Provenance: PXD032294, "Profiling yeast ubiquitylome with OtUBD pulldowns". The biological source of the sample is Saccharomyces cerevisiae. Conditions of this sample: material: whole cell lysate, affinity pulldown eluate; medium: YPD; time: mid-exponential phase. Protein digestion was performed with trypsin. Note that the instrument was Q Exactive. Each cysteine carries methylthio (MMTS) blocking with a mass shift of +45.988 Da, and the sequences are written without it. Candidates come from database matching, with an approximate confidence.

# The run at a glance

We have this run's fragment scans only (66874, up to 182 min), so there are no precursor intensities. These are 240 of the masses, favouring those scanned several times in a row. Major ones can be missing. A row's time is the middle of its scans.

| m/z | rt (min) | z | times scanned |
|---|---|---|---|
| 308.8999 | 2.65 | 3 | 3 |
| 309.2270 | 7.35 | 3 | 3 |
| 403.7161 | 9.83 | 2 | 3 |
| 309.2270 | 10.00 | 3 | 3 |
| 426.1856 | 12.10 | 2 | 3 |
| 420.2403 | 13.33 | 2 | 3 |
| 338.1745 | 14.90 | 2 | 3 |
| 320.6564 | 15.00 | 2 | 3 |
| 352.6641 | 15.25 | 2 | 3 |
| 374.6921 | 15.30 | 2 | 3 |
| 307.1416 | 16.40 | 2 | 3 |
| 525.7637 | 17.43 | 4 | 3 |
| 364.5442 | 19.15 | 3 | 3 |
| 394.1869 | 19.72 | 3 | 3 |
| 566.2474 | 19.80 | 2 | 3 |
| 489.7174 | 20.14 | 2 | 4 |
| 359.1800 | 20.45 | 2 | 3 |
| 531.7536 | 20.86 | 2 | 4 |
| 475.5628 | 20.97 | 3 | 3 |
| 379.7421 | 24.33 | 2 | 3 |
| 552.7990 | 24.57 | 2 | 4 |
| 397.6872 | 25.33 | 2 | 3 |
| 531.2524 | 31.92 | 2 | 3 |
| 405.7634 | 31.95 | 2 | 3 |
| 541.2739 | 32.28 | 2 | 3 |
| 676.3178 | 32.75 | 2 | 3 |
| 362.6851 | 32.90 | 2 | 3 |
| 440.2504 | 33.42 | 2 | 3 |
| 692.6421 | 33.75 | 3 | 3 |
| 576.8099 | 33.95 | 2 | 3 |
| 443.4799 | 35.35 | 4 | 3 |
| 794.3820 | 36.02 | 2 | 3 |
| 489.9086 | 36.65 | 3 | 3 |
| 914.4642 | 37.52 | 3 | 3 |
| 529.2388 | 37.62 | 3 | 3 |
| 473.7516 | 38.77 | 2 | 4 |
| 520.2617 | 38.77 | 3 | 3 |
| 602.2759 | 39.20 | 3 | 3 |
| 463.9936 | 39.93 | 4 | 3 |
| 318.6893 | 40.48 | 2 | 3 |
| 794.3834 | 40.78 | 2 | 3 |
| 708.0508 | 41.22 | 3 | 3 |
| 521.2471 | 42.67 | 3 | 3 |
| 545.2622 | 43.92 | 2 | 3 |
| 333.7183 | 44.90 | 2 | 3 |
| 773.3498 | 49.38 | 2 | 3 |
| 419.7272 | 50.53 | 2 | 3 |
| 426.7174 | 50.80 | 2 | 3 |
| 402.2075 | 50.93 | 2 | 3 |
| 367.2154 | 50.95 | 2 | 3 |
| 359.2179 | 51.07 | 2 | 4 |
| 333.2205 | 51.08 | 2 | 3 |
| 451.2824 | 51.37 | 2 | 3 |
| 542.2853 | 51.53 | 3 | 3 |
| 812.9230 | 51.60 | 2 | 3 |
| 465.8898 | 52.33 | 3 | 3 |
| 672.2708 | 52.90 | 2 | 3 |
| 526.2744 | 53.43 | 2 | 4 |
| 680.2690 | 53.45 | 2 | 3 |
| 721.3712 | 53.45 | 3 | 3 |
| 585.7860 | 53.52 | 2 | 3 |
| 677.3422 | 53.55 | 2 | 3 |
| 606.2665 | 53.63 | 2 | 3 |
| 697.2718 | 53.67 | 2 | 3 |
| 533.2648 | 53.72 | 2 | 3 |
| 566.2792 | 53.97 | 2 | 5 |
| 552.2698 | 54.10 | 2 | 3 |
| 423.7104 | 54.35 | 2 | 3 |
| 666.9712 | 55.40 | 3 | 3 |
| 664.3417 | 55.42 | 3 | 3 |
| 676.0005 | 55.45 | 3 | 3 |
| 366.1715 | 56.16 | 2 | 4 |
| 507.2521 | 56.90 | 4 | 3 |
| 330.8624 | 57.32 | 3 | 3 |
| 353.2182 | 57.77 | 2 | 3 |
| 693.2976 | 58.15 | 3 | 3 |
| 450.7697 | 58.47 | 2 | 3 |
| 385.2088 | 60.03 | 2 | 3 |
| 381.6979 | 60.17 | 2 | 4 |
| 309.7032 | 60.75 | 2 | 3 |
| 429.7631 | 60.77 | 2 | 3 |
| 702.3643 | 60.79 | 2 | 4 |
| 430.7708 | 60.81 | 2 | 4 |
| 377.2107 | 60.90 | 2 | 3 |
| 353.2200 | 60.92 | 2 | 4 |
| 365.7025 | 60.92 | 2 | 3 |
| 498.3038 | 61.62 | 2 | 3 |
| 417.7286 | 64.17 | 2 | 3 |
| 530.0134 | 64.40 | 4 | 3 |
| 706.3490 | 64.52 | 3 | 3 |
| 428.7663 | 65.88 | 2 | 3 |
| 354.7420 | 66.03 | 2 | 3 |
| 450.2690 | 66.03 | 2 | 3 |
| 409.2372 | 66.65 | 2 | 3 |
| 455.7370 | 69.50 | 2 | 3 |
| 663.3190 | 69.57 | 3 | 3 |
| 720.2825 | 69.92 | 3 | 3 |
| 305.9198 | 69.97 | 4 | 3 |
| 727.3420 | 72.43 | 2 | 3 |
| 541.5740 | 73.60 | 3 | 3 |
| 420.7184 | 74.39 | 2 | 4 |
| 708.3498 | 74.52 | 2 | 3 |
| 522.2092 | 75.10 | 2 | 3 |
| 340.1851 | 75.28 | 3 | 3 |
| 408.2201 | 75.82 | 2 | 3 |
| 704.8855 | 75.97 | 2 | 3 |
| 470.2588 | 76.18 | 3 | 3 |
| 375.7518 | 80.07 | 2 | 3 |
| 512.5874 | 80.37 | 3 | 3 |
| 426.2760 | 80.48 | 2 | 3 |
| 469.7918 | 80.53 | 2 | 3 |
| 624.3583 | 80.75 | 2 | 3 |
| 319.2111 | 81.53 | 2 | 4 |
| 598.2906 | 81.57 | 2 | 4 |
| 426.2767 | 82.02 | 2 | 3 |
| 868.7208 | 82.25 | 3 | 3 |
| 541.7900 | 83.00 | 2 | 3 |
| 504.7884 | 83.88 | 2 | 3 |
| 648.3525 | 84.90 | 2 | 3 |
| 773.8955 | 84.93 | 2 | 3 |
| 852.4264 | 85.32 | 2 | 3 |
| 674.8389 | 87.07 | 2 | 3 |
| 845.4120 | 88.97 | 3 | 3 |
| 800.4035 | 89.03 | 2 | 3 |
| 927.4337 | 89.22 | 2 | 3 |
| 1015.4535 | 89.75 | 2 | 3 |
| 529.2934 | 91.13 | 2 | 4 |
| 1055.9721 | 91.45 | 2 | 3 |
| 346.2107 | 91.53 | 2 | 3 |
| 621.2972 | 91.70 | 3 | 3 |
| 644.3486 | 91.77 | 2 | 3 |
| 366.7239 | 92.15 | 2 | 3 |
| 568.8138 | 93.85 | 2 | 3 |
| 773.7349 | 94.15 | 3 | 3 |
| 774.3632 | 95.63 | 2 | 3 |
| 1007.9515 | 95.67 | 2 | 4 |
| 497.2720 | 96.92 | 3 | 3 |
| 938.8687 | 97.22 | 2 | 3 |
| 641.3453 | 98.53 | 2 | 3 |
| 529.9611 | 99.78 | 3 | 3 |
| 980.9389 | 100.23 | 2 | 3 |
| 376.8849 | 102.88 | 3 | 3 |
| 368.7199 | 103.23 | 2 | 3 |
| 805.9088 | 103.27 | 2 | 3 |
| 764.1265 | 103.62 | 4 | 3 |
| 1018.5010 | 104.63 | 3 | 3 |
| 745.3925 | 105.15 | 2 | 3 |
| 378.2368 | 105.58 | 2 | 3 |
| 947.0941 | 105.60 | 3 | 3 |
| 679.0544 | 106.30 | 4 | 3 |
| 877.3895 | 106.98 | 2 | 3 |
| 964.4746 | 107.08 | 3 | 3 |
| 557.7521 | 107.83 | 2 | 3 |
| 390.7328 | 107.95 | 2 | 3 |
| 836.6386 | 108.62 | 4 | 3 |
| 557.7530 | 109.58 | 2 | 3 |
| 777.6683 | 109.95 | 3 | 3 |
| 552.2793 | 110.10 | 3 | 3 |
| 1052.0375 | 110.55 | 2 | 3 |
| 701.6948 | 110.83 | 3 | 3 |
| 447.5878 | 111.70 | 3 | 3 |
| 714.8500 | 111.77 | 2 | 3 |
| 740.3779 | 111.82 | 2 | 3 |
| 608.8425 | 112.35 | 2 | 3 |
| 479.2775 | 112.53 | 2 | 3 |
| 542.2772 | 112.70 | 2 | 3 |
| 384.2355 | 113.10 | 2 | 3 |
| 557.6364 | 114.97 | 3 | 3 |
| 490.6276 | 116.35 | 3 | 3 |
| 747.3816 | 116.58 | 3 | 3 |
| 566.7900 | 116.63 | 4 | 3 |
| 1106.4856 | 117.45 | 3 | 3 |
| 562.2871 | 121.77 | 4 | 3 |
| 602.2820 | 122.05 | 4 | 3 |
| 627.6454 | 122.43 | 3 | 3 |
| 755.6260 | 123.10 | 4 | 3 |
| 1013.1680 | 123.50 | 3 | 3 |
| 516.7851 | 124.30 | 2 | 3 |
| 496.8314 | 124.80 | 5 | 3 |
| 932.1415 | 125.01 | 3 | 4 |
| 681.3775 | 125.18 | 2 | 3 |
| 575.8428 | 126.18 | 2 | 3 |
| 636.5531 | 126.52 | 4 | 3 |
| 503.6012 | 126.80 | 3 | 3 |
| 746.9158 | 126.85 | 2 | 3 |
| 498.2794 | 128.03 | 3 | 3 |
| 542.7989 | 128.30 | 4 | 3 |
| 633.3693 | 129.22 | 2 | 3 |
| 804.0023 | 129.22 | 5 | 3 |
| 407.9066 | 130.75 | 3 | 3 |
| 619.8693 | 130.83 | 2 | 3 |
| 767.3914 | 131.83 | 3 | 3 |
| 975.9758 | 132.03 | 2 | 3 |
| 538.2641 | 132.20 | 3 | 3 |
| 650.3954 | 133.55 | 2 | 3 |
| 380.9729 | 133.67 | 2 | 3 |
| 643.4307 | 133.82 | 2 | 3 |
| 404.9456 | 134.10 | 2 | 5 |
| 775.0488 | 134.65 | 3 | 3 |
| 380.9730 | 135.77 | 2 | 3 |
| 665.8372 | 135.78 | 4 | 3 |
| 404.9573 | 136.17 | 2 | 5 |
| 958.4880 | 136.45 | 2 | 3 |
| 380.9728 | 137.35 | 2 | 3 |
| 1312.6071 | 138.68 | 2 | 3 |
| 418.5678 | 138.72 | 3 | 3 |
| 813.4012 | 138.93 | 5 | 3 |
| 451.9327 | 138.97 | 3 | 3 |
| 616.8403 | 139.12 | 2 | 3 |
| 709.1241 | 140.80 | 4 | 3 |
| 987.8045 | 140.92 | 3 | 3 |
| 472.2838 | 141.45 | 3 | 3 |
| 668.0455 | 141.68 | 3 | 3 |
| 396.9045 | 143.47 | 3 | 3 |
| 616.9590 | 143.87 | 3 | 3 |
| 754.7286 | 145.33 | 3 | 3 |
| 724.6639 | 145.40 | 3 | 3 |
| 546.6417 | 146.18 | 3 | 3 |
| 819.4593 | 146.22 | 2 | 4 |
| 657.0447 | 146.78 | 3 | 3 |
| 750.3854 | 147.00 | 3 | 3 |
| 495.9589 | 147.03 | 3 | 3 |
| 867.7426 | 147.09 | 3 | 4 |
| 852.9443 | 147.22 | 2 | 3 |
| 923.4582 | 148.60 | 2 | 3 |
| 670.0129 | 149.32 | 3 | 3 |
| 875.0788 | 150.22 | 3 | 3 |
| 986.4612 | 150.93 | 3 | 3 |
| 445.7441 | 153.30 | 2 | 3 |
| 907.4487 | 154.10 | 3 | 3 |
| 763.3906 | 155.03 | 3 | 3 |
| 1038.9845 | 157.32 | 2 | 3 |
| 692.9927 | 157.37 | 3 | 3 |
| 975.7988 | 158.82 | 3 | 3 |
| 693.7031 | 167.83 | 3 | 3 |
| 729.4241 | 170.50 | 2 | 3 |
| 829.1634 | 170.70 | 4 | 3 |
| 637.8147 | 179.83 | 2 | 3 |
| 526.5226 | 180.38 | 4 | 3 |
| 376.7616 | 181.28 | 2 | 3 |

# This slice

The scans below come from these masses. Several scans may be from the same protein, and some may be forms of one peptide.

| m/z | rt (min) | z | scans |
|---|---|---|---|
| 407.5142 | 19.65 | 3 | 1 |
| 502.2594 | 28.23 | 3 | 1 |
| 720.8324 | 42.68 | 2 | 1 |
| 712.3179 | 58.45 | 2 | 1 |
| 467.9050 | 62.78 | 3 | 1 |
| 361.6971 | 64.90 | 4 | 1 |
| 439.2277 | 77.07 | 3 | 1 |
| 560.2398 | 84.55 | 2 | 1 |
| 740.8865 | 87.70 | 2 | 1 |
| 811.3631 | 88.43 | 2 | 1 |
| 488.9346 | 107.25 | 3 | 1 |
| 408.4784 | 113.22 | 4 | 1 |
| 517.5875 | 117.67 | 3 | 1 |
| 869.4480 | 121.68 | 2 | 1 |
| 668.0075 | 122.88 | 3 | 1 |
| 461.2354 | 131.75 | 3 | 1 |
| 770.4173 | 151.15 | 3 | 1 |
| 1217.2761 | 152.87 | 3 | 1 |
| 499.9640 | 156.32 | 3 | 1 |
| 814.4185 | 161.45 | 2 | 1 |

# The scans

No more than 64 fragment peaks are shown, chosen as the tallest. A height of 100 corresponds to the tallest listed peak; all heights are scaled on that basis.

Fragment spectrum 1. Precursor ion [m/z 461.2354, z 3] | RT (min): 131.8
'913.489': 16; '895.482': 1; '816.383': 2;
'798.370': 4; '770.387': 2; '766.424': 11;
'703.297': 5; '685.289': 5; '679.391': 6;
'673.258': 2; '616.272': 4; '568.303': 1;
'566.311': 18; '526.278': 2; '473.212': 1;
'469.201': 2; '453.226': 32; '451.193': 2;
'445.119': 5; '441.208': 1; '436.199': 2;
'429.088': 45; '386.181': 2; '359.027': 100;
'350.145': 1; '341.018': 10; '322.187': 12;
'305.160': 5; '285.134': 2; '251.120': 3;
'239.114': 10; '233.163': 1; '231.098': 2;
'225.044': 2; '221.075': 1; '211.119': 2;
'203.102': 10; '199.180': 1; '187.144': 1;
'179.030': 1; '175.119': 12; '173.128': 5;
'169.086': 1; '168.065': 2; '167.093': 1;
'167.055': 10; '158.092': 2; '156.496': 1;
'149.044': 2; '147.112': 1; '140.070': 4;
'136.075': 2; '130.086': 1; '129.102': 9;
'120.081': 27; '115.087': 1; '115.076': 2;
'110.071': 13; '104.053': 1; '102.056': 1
Fragment ions: y(1) +R 175.119 | y(2) +F 322.187 | y(3) +M 453.226 | y(4) +L 566.311 | y(5) +L 679.391 | y(6) +S 766.424 | y(7) +F 913.489 | b(2) +TE 231.098 | b(4) +TH 469.201 | b(5) +F 616.272 | b(6) +S 703.297 | b(7) +L 816.383 | y(1)-NH3 158.092 | y(2)-NH3 305.160 | y(3)-NH3 436.199 | y(7)-H2O 895.482 | b(4)-H2O 451.193 | b(6)-H2O 685.289 | b(7)-H2O 798.370 | a(2) 203.102 | a(4) 441.208 | internal TH-CO 211.119 | internal TH 239.114 | internal HF 285.134 | internal THF 386.181 | internal THFS 473.212 | E immonium 102.056 | M immonium 104.053 | H immonium 110.071 | F immonium 120.081
Ranking:
1) TETHFSLLMFR, probability 99%
From: Cullin-8 (RTT101, P47050)

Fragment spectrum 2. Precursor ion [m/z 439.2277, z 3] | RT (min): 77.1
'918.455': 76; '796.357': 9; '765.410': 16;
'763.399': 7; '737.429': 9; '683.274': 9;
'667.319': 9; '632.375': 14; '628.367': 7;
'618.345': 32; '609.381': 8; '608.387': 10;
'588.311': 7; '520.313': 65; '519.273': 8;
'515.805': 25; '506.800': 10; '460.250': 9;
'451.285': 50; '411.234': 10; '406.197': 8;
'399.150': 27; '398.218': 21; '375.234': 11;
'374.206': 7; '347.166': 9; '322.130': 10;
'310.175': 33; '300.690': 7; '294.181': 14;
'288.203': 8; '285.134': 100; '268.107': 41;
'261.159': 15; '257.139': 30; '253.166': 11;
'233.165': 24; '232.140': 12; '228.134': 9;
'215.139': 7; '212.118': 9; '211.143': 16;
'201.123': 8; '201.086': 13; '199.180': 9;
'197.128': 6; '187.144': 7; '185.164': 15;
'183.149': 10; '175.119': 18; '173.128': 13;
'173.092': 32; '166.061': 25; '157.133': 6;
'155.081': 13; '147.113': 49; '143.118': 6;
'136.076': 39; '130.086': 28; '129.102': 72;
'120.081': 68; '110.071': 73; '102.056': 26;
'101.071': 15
Fragment ions: y(1) +K 147.113 | y(2) +Y 310.175 | y(4) +PL 520.313 | y(8) 918.455 | b(2) +IF 261.159 | b(3) +H 398.218 | b(7) 796.357 | y(1)-H2O 129.102 | y(1)-NH3 130.086 | a(2) 233.165 | internal PLY 374.206 | internal PADD 399.150 | H immonium 110.071 | F immonium 120.081 | Y immonium 136.076
Ranking:
1) IFHPADDPLYK, probability 99%
From: DNA topoisomerase 2 (TOP2, P06786)

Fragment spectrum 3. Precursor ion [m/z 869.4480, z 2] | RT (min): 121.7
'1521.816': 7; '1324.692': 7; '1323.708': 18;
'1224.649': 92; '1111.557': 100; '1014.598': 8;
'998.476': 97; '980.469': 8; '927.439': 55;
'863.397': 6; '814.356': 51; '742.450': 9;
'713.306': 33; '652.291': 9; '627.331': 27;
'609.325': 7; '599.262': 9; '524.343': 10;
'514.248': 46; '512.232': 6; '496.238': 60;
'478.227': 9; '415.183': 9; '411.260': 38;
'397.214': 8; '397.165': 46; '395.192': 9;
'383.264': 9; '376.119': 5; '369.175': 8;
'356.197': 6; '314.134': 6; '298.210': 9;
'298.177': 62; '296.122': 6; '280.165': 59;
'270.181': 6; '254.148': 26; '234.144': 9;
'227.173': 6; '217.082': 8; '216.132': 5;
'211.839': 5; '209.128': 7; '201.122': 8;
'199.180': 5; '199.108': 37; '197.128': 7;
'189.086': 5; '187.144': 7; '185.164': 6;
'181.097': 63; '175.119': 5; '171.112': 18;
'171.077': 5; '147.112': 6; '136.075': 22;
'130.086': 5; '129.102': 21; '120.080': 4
Fragment ions: y(1) +K 147.112 | y(2) +S 234.144 | y(4) +DY 512.232 | y(5) +S 599.262 | y(6) +N 713.306 | y(7) +T 814.356 | y(8) +L 927.439 | y(9) +A 998.476 | y(10) +I 1111.557 | y(11) +I 1224.649 | y(12) +V 1323.708 | y(14) +PT 1521.816 | b(2) +TD 217.082 | b(3) +P 314.134 | b(4) +T 415.183 | b(5) +V 514.248 | b(6) +I 627.331 | y(1)-H2O 129.102 | y(1)-NH3 130.086 | y(2)-H2O 216.132 | y(9)-H2O 980.469 | b(3)-H2O 296.122 | b(4)-H2O 397.165 | b(5)-H2O 496.238 | b(6)-H2O 609.325 | a(2) 189.086 | internal PT-CO 171.112 | internal PT-H2O 181.097 | internal PT 199.108 | internal II-CO 199.180 | internal TV 201.122 | internal II 227.173 | internal PTV-H2O 280.165 | internal PTV 298.177 | internal IIA 298.210 | internal PTVI 411.260 | internal PTVII 524.343 | Y immonium 136.075
Ranking:
1) TDPTVIIALTNSDYSK, probability 99%
From: NAD-capped RNA hydrolase NPY1 (NPY1, P53164)

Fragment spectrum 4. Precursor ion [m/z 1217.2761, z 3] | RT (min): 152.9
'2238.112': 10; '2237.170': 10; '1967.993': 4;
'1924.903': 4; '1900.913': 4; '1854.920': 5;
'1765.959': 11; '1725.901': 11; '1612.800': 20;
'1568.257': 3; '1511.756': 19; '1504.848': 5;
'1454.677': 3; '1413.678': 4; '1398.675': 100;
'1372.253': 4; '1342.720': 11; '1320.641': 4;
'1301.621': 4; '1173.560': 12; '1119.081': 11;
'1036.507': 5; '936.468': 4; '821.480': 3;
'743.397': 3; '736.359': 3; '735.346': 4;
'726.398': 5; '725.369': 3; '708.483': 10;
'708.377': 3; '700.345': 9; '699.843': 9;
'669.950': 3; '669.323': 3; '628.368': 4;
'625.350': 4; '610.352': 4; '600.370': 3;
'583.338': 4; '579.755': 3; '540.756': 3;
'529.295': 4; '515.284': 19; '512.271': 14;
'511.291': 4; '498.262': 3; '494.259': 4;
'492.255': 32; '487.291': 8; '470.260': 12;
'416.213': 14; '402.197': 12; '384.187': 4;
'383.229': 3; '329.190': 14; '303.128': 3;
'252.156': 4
Fragment ions: none made
Ranking: unknown

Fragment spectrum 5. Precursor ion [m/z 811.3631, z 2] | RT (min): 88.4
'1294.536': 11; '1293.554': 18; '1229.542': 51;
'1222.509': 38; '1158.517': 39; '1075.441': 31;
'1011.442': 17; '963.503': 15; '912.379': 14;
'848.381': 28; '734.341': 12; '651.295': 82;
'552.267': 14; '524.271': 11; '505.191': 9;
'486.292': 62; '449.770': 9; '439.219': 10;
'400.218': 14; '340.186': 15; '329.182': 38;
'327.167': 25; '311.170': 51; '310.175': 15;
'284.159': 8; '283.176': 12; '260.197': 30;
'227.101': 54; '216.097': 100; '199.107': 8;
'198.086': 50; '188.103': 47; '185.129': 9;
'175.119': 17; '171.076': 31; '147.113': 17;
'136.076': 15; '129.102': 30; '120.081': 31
Fragment ions: y(1) +K 147.113 | y(3) +YE 439.219 | y(5) +PD 651.295 | y(7) +NM(+15.99) 912.379 | y(8) +Y 1075.441 | y(9) +F 1222.509 | y(10) +A 1293.554 | b(2) +NT 216.097 | b(3) +I 329.182 | b(4) +A 400.218 | y(1)-H2O 129.102 | y(7)-CH4SO 848.381 | y(8)-CH4SO 1011.442 | y(9)-CH4SO 1158.517 | y(10)-CH4SO 1229.542 | b(2)-H2O 198.086 | b(3)-H2O 311.170 | a(2) 188.103 | internal IA 185.129 | internal PDYE 505.191 | F immonium 120.081 | Y immonium 136.076
Ranking:
1) NTIAFYNM(+15.99)PDYEK, probability 98%
From: DNA topoisomerase 2 (TOP2, P06786)

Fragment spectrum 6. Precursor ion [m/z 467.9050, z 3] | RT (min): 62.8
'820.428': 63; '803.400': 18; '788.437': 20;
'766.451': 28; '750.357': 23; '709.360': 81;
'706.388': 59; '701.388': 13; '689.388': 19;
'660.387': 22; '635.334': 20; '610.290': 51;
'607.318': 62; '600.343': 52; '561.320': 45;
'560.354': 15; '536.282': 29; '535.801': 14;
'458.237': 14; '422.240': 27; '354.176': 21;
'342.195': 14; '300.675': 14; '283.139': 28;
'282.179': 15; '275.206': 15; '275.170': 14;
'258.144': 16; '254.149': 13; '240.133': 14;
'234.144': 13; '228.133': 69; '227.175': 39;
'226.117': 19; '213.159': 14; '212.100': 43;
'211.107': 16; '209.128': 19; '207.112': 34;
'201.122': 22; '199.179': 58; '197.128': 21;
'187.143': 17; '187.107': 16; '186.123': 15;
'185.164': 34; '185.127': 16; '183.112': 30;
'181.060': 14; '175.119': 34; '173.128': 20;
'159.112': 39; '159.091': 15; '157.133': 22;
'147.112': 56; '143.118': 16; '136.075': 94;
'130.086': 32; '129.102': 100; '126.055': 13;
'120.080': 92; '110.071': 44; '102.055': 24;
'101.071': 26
Fragment ions: y(1) +K 147.112 | y(2) +K 275.206 | y(4) +WV 560.354 | y(5) +E 689.388 | y(9)^2 535.801 | y(1)-H2O 129.102 | y(1)-NH3 130.086 | a(1) 102.055 | W immonium 159.091
Ranking:
1) ESDPNAVEWVKK, probability 90%
From: Adenylyl cyclase-associated protein (SRV2, P17555)

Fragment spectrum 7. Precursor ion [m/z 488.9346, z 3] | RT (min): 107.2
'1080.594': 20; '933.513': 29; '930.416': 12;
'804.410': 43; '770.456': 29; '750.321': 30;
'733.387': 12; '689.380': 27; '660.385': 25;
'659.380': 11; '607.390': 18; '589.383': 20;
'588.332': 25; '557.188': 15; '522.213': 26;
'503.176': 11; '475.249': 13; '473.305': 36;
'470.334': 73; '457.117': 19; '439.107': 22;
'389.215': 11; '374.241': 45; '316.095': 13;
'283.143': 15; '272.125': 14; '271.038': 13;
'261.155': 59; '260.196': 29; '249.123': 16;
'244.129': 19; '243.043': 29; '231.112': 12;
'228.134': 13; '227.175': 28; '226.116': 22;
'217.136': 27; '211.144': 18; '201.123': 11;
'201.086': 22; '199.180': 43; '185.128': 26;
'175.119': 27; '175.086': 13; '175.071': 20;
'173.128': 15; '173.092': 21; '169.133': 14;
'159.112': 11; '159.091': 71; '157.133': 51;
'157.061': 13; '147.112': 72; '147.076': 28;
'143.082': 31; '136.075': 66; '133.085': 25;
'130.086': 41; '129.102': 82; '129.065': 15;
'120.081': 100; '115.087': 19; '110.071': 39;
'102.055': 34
Fragment ions: y(1) +K 147.112 | y(2) +L 260.196 | y(4) +PI 470.334 | y(5) +H 607.390 | y(6) +Y 770.456 | y(7) +Y 933.513 | y(8) +F 1080.594 | b(2) +IA 185.128 | y(1)-H2O 129.102 | y(1)-NH3 130.086 | a(2) 157.133 | internal AAE 272.125 | E immonium 102.055 | H immonium 110.071 | F immonium 120.081 | Y immonium 136.075
Ranking:
1) IAAEFYYHPILK, probability 99%
From: ATP-dependent DNA helicase MPH1 (MPH1, P40562)

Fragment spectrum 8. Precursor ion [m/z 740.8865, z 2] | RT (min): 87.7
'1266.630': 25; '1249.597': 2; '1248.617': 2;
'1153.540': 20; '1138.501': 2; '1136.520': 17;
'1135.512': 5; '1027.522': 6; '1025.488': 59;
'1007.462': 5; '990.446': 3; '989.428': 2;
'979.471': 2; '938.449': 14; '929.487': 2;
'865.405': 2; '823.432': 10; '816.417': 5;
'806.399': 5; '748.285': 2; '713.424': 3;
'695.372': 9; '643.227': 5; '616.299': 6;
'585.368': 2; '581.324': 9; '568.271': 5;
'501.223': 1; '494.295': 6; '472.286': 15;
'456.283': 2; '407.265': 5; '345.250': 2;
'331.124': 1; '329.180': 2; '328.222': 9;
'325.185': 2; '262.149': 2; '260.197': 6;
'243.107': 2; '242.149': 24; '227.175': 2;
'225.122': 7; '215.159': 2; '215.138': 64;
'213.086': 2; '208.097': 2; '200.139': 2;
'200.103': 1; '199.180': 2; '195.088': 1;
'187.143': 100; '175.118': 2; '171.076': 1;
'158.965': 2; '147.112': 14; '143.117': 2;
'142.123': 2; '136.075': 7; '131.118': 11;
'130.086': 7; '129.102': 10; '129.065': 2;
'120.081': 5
Fragment ions: y(1) +K 147.112 | y(2) +I 260.197 | y(3) +F 407.265 | y(4) +S 494.295 | y(5) +S 581.324 | y(6) +N 695.372 | y(7) +Q 823.432 | y(8) +D 938.449 | y(9) +S 1025.488 | y(10) +Q 1153.540 | y(11) +L 1266.630 | b(2) +TI 215.138 | b(3) +L 328.222 | b(4) +Q 456.283 | y(1)-H2O 129.102 | y(1)-NH3 130.086 | y(7)-NH3 806.399 | y(9)-H2O 1007.462 | y(10)-NH3 1136.520 | y(10)-H2O^2 568.271 | y(11)-H2O 1248.617 | y(11)-NH3 1249.597 | a(2) 187.143 | internal IL-CO 199.180 | internal IL 227.175 | internal LQ 242.149 | internal QN 243.107 | internal LQS 329.180 | internal QSD 331.124 | F immonium 120.081
Ranking:
1) TILQSDQNSSFIK, probability 99%
From: Cullin-8 (RTT101, P47050)

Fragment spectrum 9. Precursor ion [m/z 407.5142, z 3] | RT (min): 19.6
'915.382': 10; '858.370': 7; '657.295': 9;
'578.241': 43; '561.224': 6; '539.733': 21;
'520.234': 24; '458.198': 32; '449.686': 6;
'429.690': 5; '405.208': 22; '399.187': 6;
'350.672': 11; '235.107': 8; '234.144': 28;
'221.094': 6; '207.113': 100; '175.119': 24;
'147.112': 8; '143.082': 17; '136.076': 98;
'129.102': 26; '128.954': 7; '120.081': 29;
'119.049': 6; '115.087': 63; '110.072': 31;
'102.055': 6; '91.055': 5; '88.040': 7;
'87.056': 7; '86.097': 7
Fragment ions: y(1) +R 175.119 | y(3) +TE 405.208 | y(4) +D 520.234 | y(5) +H 657.295 | y(7) +SN 858.370 | y(7)^2 429.690 | y(8) +G 915.382 | y(8)^2 458.198 | y(9)^2 +Y 539.733 | b(2) +AA 143.082 | y(8)-NH3^2 449.686 | a(2) 115.087 | internal AY-CO 207.113 | internal YG 221.094 | internal AY 235.107 | N immonium 87.056 | D immonium 88.040 | E immonium 102.055 | H immonium 110.072 | Y immonium 136.076
Ranking:
1) AAYGSNHDTER, probability 99%
From: Cullin-8 (RTT101, P47050)

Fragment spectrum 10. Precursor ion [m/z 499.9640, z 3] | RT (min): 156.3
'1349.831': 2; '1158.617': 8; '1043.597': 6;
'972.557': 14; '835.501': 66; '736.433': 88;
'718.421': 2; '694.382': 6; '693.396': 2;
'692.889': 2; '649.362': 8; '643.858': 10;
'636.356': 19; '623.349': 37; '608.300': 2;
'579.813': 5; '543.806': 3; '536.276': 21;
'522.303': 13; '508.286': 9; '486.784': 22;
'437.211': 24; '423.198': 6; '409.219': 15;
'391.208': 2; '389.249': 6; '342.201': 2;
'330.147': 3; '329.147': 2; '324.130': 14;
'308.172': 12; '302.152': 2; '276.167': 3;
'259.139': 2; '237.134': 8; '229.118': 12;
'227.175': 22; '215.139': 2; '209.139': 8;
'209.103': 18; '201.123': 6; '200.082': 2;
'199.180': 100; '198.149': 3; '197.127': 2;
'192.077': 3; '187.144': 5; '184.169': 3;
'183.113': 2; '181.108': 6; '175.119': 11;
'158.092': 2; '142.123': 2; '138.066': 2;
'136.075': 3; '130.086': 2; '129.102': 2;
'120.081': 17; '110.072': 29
Fragment ions: y(1) +R 175.119 | y(2) +T 276.167 | y(3) +L 389.249 | y(5) +SF 623.349 | y(6) +L 736.433 | y(7) +V 835.501 | y(8) +H 972.557 | y(8)^2 486.784 | y(9) +A 1043.597 | y(9)^2 522.303 | y(10) +D 1158.617 | y(10)^2 579.813 | y(11)^2 +I 636.356 | b(2) +LI 227.175 | y(1)-NH3 158.092 | y(2)-NH3 259.139 | y(6)-H2O 718.421 | a(2) 199.180 | internal AH-CO 181.108 | internal LS-H2O 183.113 | internal LT-CO 187.144 | internal LT-H2O 197.127 | internal LS 201.123 | internal AH 209.103 | internal HV-CO 209.139 | internal LT 215.139 | internal ID 229.118 | internal HV 237.134 | internal AHV 308.172 | internal DAH 324.130 | internal IID 342.201 | internal DAHV 423.198 | internal IDAH 437.211 | H immonium 110.072 | F immonium 120.081
Ranking:
1) LIIDAHVLSFLTR, probability 99%
From: Cullin-8 (RTT101, P47050)

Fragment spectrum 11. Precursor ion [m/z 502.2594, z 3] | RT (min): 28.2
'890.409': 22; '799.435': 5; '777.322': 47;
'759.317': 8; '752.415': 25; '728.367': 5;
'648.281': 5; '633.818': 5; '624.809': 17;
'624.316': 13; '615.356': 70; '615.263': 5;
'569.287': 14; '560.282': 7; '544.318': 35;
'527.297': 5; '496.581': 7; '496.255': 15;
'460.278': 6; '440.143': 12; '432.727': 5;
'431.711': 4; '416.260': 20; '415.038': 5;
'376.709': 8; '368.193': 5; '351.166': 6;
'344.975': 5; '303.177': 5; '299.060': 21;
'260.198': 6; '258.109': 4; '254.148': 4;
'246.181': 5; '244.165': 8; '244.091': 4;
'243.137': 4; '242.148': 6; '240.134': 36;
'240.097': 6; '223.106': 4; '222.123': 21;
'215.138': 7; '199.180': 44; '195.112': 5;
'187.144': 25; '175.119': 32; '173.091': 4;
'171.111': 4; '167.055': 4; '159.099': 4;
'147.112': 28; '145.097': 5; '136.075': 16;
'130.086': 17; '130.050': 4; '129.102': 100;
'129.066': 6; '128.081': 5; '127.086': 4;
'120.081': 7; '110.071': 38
Fragment ions: y(1) +R 175.119 | y(2) +Q 303.177 | y(3) +L 416.260 | y(4) +Q 544.318 | y(5) +A 615.356 | y(6) +H 752.415 | y(6)^2 376.709 | y(9)^2 +EQQ 569.287 | b(2) +(-17.03)-QK 240.134 | b(3) +Q 368.193 | b(7) 890.409 | y(4)-NH3 527.297 | y(9)-H2O^2 560.282 | y(10)-H2O^2 624.316 | y(10)-NH3^2 624.809 | b(2)-H2O 222.123 | b(2)-NH3 223.106 | b(3)-NH3 351.166 | precursor-H2O^3 496.255 | precursor-NH3^3 496.581 | internal QE-H2O 240.097 | internal QL 242.148 | internal QE 258.109 | H immonium 110.071
Ranking:
1) (-17.03)-QKQEQQHAQLQR, probability 99%
From: Epsin-2 (ENT2, Q05785)

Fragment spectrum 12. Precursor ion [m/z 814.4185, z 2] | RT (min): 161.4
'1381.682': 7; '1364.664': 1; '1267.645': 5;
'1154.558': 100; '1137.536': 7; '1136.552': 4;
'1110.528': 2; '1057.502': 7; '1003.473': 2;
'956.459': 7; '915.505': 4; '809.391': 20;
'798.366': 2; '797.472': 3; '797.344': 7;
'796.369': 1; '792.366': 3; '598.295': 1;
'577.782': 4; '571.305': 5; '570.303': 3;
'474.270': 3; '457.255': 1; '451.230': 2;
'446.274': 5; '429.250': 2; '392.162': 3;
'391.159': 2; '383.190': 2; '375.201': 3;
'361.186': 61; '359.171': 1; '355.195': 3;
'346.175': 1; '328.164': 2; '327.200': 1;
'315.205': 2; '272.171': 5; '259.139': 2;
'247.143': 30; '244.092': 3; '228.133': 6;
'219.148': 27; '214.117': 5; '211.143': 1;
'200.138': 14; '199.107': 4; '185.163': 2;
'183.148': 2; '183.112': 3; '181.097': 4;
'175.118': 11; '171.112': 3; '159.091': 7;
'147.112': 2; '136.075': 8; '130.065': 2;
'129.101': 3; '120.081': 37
Fragment ions: y(1) +R 175.118 | y(3) +FE 451.230 | y(4) +F 598.295 | y(6) +PN 809.391 | y(7) +F 956.459 | y(8) +T 1057.502 | y(9) +P 1154.558 | y(9)^2 577.782 | y(10) +L 1267.645 | y(11) +N 1381.682 | b(2) +FV 247.143 | b(3) +N 361.186 | b(4) +L 474.270 | y(6)-NH3 792.366 | y(9)-H2O 1136.552 | y(9)-NH3 1137.536 | y(11)-NH3 1364.664 | a(2) 219.148 | a(4) 446.274 | internal PT-CO 171.112 | internal PT-H2O 181.097 | internal LP-CO 183.148 | internal PT 199.107 | internal NL-CO 200.138 | internal LP 211.143 | internal VN 214.117 | internal NL 228.133 | internal VNL 327.200 | internal PTF-H2O 328.164 | internal PTF 346.175 | internal FPN 359.171 | F immonium 120.081
Ranking:
1) FVNLPTFPNFFER, probability 99%
From: Cullin-8 (RTT101, P47050)

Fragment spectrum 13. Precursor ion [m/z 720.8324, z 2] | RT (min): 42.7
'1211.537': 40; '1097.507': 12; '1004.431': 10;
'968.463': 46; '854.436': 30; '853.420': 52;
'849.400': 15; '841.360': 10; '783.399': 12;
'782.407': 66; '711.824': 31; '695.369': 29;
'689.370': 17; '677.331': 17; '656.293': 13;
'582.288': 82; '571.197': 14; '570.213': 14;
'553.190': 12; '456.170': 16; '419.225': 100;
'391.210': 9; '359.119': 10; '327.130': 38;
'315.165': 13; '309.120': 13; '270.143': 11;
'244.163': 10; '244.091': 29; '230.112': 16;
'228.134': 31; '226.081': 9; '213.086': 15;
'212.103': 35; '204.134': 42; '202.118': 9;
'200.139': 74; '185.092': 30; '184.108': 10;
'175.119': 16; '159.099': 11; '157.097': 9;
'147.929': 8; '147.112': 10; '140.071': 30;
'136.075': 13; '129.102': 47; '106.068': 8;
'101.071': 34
Fragment ions: y(1) +K 147.112 | y(2) +G 204.134 | y(4) +SQ 419.225 | y(5) +Y 582.288 | y(6) +L 695.369 | y(7) +S 782.407 | y(9) +DA 968.463 | y(10) +E 1097.507 | y(11) +N 1211.537 | b(2) +QT 230.112 | y(1)-H2O 129.102 | y(3)-NH3 315.165 | b(2)-H2O 212.103 | b(2)-NH3 213.086 | b(3)-NH3 327.130 | b(4)-NH3 456.170 | b(5)-H2O 570.213 | b(5)-NH3 571.197 | b(8)-H2O 841.360 | b(9)-H2O 1004.431 | a(1) 101.071 | a(2) 202.118 | precursor-H2O^2 711.824 | internal NE-H2O 226.081 | internal NE 244.091 | internal NED 359.119 | Y immonium 136.075
Ranking:
1) QTNEDASLYSQGK, probability 99%
From: NAD-capped RNA hydrolase NPY1 (NPY1, P53164)

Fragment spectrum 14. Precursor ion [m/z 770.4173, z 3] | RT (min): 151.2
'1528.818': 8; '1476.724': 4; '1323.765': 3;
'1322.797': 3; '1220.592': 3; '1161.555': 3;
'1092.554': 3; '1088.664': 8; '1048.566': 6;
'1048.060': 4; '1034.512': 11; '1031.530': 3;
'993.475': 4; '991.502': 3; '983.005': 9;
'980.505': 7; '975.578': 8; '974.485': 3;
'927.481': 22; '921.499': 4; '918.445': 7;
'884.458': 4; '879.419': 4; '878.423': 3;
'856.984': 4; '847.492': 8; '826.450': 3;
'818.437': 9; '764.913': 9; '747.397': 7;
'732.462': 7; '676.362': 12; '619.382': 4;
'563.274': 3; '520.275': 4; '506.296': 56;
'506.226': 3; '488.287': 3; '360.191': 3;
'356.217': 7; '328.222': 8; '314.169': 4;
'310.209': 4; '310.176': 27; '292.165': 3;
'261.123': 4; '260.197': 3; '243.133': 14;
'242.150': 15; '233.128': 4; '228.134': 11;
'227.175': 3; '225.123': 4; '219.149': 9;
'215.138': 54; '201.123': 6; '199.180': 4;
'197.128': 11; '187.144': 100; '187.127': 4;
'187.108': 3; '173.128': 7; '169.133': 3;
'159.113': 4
Compared with scan 8, the neutral mass is about 828.47 Da heavier. Shared peaks include scan 8's b(2) and b(3). Shifted by that mass: scan 8's y(1) to 975.578 (y(8) here), y(2) to 1088.664 (y(9) here).
Fragment ions: y(2) +YK 310.176 | y(4) +PV 506.296 | y(5) +L 619.382 | y(6) +I 732.462 | y(7) +D 847.492 | y(8) +K 975.578 | y(9) +I 1088.664 | y(14)^2 826.450 | y(16)^2 +SD 927.481 | y(17)^2 +Q 991.502 | y(18)^2 +L 1048.060 | b(2) +TI 215.138 | b(3) +L 328.222 | y(2)-H2O 292.165 | y(4)-H2O 488.287 | y(17)-NH3^2 983.005 | b(2)-H2O 197.128 | b(3)-H2O 310.209 | a(2) 187.144 | internal IL-CO 199.180 | internal IL 227.175 | internal LQ 242.150 | internal PVY 360.191 | y(18)^2 13C 1048.566
Ranking:
1) TILQSDQNSSFIKDILPVYK, probability 99%
From: Cullin-8 (RTT101, P47050)

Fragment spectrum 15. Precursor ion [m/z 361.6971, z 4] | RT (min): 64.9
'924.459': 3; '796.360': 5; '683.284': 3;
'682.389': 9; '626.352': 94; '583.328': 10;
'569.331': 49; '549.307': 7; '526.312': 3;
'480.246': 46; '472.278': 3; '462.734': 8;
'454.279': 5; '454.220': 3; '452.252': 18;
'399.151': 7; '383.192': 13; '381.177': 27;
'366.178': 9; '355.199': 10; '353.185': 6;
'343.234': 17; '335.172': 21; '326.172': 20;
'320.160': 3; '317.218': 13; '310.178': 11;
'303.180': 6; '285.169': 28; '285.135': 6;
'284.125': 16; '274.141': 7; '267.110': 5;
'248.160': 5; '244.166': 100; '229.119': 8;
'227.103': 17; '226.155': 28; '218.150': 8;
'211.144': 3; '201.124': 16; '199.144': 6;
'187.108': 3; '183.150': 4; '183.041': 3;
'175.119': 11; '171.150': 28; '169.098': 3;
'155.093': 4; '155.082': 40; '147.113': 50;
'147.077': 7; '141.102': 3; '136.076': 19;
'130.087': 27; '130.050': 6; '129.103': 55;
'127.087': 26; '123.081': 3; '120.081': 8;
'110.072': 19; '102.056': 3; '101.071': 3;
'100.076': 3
Against scan 2, the neutral mass is about 128.10 Da heavier. Recurring here: scan 2's y(1) and y(2). Shifted by that mass: that scan's b(3) to 526.312 (b(4) here), b(7) to 924.459 (b(8) here).
Fragment ions: y(1) +K 147.113 | y(2) +Y 310.178 | b(4) 526.312 | b(8) 924.459 | b(8)^2 462.734 | y(1)-H2O 129.103 | y(1)-NH3 130.087 | y(2)-NH3^2 147.077 | b(5)-H2O^2 303.180 | b(8)-NH3^2 454.220 | H immonium 110.072 | F immonium 120.081 | Y immonium 136.076
Ranking:
1) KIFHPADDPLYK, probability 90%
From: DNA topoisomerase 2 (TOP2, P06786)

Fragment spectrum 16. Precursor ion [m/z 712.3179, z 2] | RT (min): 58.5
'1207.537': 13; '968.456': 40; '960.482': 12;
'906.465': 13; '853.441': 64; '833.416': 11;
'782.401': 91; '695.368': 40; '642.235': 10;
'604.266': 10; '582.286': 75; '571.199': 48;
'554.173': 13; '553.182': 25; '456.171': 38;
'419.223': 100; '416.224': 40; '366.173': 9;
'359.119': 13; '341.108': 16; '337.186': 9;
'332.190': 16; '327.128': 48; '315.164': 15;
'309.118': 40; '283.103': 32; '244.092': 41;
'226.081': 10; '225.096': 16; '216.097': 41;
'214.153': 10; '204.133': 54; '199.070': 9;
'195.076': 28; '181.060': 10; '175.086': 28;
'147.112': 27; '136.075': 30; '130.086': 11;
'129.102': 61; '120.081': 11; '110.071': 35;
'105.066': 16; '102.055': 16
Against scan 13, this peptide measures about 17.03 Da lighter. Shared peaks include that scan's y(1), y(2), y(4), y(5), y(6), y(7) and y(9).
Fragment ions: y(1) +K 147.112 | y(2) +G 204.133 | y(3) +Q 332.190 | y(4) +S 419.223 | y(5) +Y 582.286 | y(6) +L 695.368 | y(7) +S 782.401 | y(8) +A 853.441 | y(9) +D 968.456 | b(3) +(-17.03)-QTN 327.128 | b(4) +E 456.171 | b(5) +D 571.199 | b(6) +A 642.235 | y(1)-H2O 129.102 | y(1)-NH3 130.086 | y(3)-NH3 315.164 | b(2)-H2O 195.076 | b(3)-H2O 309.118 | b(5)-H2O 553.182 | b(5)-NH3 554.173 | internal TN 216.097 | internal NE-H2O 226.081 | internal NE 244.092 | internal NED-H2O 341.108 | internal NED 359.119 | E immonium 102.055 | Y immonium 136.075
Ranking:
1) (-17.03)-QTNEDASLYSQGK, probability 99%
From: NAD-capped RNA hydrolase NPY1 (NPY1, P53164)

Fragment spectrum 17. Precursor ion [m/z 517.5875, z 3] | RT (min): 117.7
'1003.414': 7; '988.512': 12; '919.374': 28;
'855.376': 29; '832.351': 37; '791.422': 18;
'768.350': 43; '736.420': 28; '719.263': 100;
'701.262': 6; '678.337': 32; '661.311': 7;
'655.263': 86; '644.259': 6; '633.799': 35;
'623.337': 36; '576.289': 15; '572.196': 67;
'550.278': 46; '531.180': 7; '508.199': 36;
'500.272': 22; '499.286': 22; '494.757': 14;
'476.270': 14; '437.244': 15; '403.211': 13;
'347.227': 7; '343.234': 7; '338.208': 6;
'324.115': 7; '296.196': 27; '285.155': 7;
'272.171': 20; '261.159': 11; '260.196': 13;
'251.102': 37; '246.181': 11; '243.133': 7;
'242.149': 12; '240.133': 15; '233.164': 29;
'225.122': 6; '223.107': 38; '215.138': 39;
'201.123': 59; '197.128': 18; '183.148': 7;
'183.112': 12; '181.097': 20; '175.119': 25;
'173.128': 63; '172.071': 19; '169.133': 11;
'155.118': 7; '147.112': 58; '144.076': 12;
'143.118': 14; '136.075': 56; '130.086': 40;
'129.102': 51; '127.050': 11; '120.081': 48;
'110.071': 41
Fragment ions: y(1) +K 147.112 | y(2) +V 246.181 | y(3) +T 347.227 | y(4) +E 476.270 | y(5) +F 623.337 | y(6) +L 736.420 | y(7)^2 +H 437.244 | y(8) +D 988.512 | y(8)^2 494.757 | y(9)^2 +Y 576.289 | y(10)^2 +D 633.799 | b(2) +NG 172.071 | b(3) +L 285.155 | y(1)-H2O 129.102 | y(1)-NH3 130.086 | a(2) 144.076 | internal DYDH 531.180 | H immonium 110.071 | F immonium 120.081 | Y immonium 136.075
Ranking:
1) NGLDYDHLFETVK, probability 99%
From: Cullin-8 (RTT101, P47050)
Likely also present: LSIFTM(+15.99)CR, charge 2, m/z 516.74; its peaks: y(1) 175.119 | b(2) 201.123 | y(2) 324.115 | y(4) 572.196 | y(5) 719.263 | y(6) 832.351 | y(7) 919.374

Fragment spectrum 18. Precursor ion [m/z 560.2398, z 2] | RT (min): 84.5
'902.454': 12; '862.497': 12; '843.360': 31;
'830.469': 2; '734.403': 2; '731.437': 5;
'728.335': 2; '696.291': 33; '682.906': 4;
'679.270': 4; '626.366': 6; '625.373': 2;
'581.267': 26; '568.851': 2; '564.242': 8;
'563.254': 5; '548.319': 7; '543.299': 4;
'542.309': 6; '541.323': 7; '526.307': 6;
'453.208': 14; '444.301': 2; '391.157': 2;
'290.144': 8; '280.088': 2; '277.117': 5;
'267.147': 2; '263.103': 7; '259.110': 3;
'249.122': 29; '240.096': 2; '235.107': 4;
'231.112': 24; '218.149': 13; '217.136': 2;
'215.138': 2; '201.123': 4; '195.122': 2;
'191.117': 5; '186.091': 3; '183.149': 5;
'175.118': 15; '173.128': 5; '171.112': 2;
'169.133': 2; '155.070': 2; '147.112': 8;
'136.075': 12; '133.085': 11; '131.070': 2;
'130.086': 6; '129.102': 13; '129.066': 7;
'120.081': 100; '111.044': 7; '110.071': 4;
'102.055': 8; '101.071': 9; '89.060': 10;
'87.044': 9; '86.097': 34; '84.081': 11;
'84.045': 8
Fragment ions: y(2) +RD 290.144 | y(3) +Y 453.208 | y(4) +Q 581.267 | y(5) +D 696.291 | y(6) +F 843.360 | b(2) +EF 277.117 | y(4)-H2O 563.254 | y(4)-NH3 564.242 | y(5)-NH3 679.270 | b(2)-H2O 259.110 | a(1) 102.055 | a(2) 249.122 | internal FD-CO 235.107 | internal FD 263.103 | internal FDQ 391.157 | E-H2O immonium 84.045 | Q immonium 101.071 | F immonium 120.081 | Y immonium 136.075
Ranking:
1) EFFDQYRD, probability 99%
From: Alanine aminotransferase, mitochondrial (ALT1, P52893)

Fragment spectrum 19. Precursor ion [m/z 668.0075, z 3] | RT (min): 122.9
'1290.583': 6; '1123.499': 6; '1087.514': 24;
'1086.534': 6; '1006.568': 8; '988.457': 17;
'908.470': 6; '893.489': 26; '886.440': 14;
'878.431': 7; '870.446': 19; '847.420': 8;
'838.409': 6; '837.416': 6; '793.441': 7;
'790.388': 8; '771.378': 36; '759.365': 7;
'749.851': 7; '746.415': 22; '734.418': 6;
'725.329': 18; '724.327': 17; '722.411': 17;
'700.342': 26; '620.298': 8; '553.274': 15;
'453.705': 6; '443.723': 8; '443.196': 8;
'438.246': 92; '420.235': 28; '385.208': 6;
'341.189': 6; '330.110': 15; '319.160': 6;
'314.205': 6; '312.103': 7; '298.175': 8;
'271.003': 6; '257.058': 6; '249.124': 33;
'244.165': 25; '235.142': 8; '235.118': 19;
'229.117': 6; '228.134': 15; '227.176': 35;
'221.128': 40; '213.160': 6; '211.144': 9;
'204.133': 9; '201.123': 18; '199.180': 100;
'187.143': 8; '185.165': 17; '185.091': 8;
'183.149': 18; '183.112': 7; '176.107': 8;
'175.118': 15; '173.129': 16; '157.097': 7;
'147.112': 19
Fragment ions: y(1) +K 147.112 | y(2) +G 204.133 | y(3) +H 341.189 | y(4) +P 438.246 | y(5) +D 553.274 | y(6) +F 700.342 | y(7) +A 771.378 | y(8) +V 870.446 | b(2) +LI 227.176 | b(3) +S 314.205 | y(4)-H2O 420.235 | a(2) 199.180 | internal ISP 298.175 | internal SPIS 385.208
Ranking:
1) LISPISLM(+15.99)NM(+15.99)VAFDPHGK, probability 99%
From: DNA topoisomerase 2 (TOP2, P06786)

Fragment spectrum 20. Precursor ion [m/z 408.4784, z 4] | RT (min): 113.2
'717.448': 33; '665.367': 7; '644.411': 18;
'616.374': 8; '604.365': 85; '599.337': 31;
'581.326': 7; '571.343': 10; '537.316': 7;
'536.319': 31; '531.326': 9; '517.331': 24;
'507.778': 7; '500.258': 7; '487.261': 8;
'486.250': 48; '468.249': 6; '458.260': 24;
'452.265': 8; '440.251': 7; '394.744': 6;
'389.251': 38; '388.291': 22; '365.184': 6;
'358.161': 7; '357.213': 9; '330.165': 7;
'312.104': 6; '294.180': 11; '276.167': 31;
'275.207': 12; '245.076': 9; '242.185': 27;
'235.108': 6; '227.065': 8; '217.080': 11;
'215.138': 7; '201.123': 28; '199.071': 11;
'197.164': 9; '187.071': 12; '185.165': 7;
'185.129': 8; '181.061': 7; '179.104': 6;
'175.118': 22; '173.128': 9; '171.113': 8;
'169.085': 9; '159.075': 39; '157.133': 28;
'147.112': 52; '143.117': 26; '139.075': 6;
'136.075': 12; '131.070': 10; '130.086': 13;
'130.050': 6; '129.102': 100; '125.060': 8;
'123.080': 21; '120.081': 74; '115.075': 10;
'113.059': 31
Fragment ions: y(1) +K 147.112 | y(2) +K 275.207 | y(3) +L 388.291 | y(4) +E 517.331 | y(5) +S 604.365 | y(6) +L 717.448 | y(7)^2 +A 394.744 | y(8)^2 +D 452.265 | b(2) +KI 242.185 | b(3) +D 357.213 | b(4) +E 486.250 | b(5) +L 599.337 | y(1)-H2O 129.102 | y(1)-NH3 130.086 | y(9)-H2O^2 507.778 | b(4)-H2O 468.249 | b(5)-H2O 581.326 | a(4) 458.260 | a(5) 571.343 | internal LSE 330.165 | internal IDE 358.161
Ranking:
1) KIDELEDALSELKK, probability 99%
From: Protein MLP1 (MLP1, Q02455)

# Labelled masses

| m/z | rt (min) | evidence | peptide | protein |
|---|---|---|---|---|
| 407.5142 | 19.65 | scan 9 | AAYGSNHDTER | RTT101 |
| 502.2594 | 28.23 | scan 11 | (-17.03)-QKQEQQHAQLQR | ENT2 |
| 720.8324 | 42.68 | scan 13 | QTNEDASLYSQGK | NPY1 |
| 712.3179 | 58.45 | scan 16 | (-17.03)-QTNEDASLYSQGK | NPY1 |
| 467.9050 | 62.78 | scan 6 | ESDPNAVEWVKK | SRV2 |
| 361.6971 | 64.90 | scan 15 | KIFHPADDPLYK | TOP2 |
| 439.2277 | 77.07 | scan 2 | IFHPADDPLYK | TOP2 |
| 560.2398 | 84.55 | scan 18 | EFFDQYRD | ALT1 |
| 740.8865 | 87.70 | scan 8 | TILQSDQNSSFIK | RTT101 |
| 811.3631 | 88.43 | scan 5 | NTIAFYNM(+15.99)PDYEK | TOP2 |
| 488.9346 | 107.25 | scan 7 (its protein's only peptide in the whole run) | IAAEFYYHPILK | MPH1 (rests on one peptide) |
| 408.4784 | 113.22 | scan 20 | KIDELEDALSELKK | MLP1 |
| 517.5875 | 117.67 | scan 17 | NGLDYDHLFETVK | RTT101 |
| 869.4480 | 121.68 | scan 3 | TDPTVIIALTNSDYSK | NPY1 |
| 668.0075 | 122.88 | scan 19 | LISPISLM(+15.99)NM(+15.99)VAFDPHGK | TOP2 |
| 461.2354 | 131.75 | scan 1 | TETHFSLLMFR | RTT101 |
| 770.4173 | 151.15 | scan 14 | TILQSDQNSSFIKDILPVYK | RTT101 |
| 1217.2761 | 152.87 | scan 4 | unknown | - |
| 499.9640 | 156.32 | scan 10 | LIIDAHVLSFLTR | RTT101 |
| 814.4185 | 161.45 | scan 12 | FVNLPTFPNFFER | RTT101 |

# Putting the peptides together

- Scans 1, 8, 9, 10, 12, 14 and 17: 7 peptides of Cullin-8 (RTT101, P47050). These scans cover residues 136-148, 349-359, 385-395, 476-488, 494-513 and 795-807 of its 842 residues.
- Scans 2, 5, 15 and 19: 4 peptides of DNA topoisomerase 2 (TOP2, P06786). These scans cover residues 574-586, 793-804 and 966-983 of its 1428 residues.
- Scans 3, 13 and 16: 2 peptides of NAD-capped RNA hydrolase NPY1 (NPY1, P53164). These scans cover residues 155-167 and 221-236 of its 384 residues.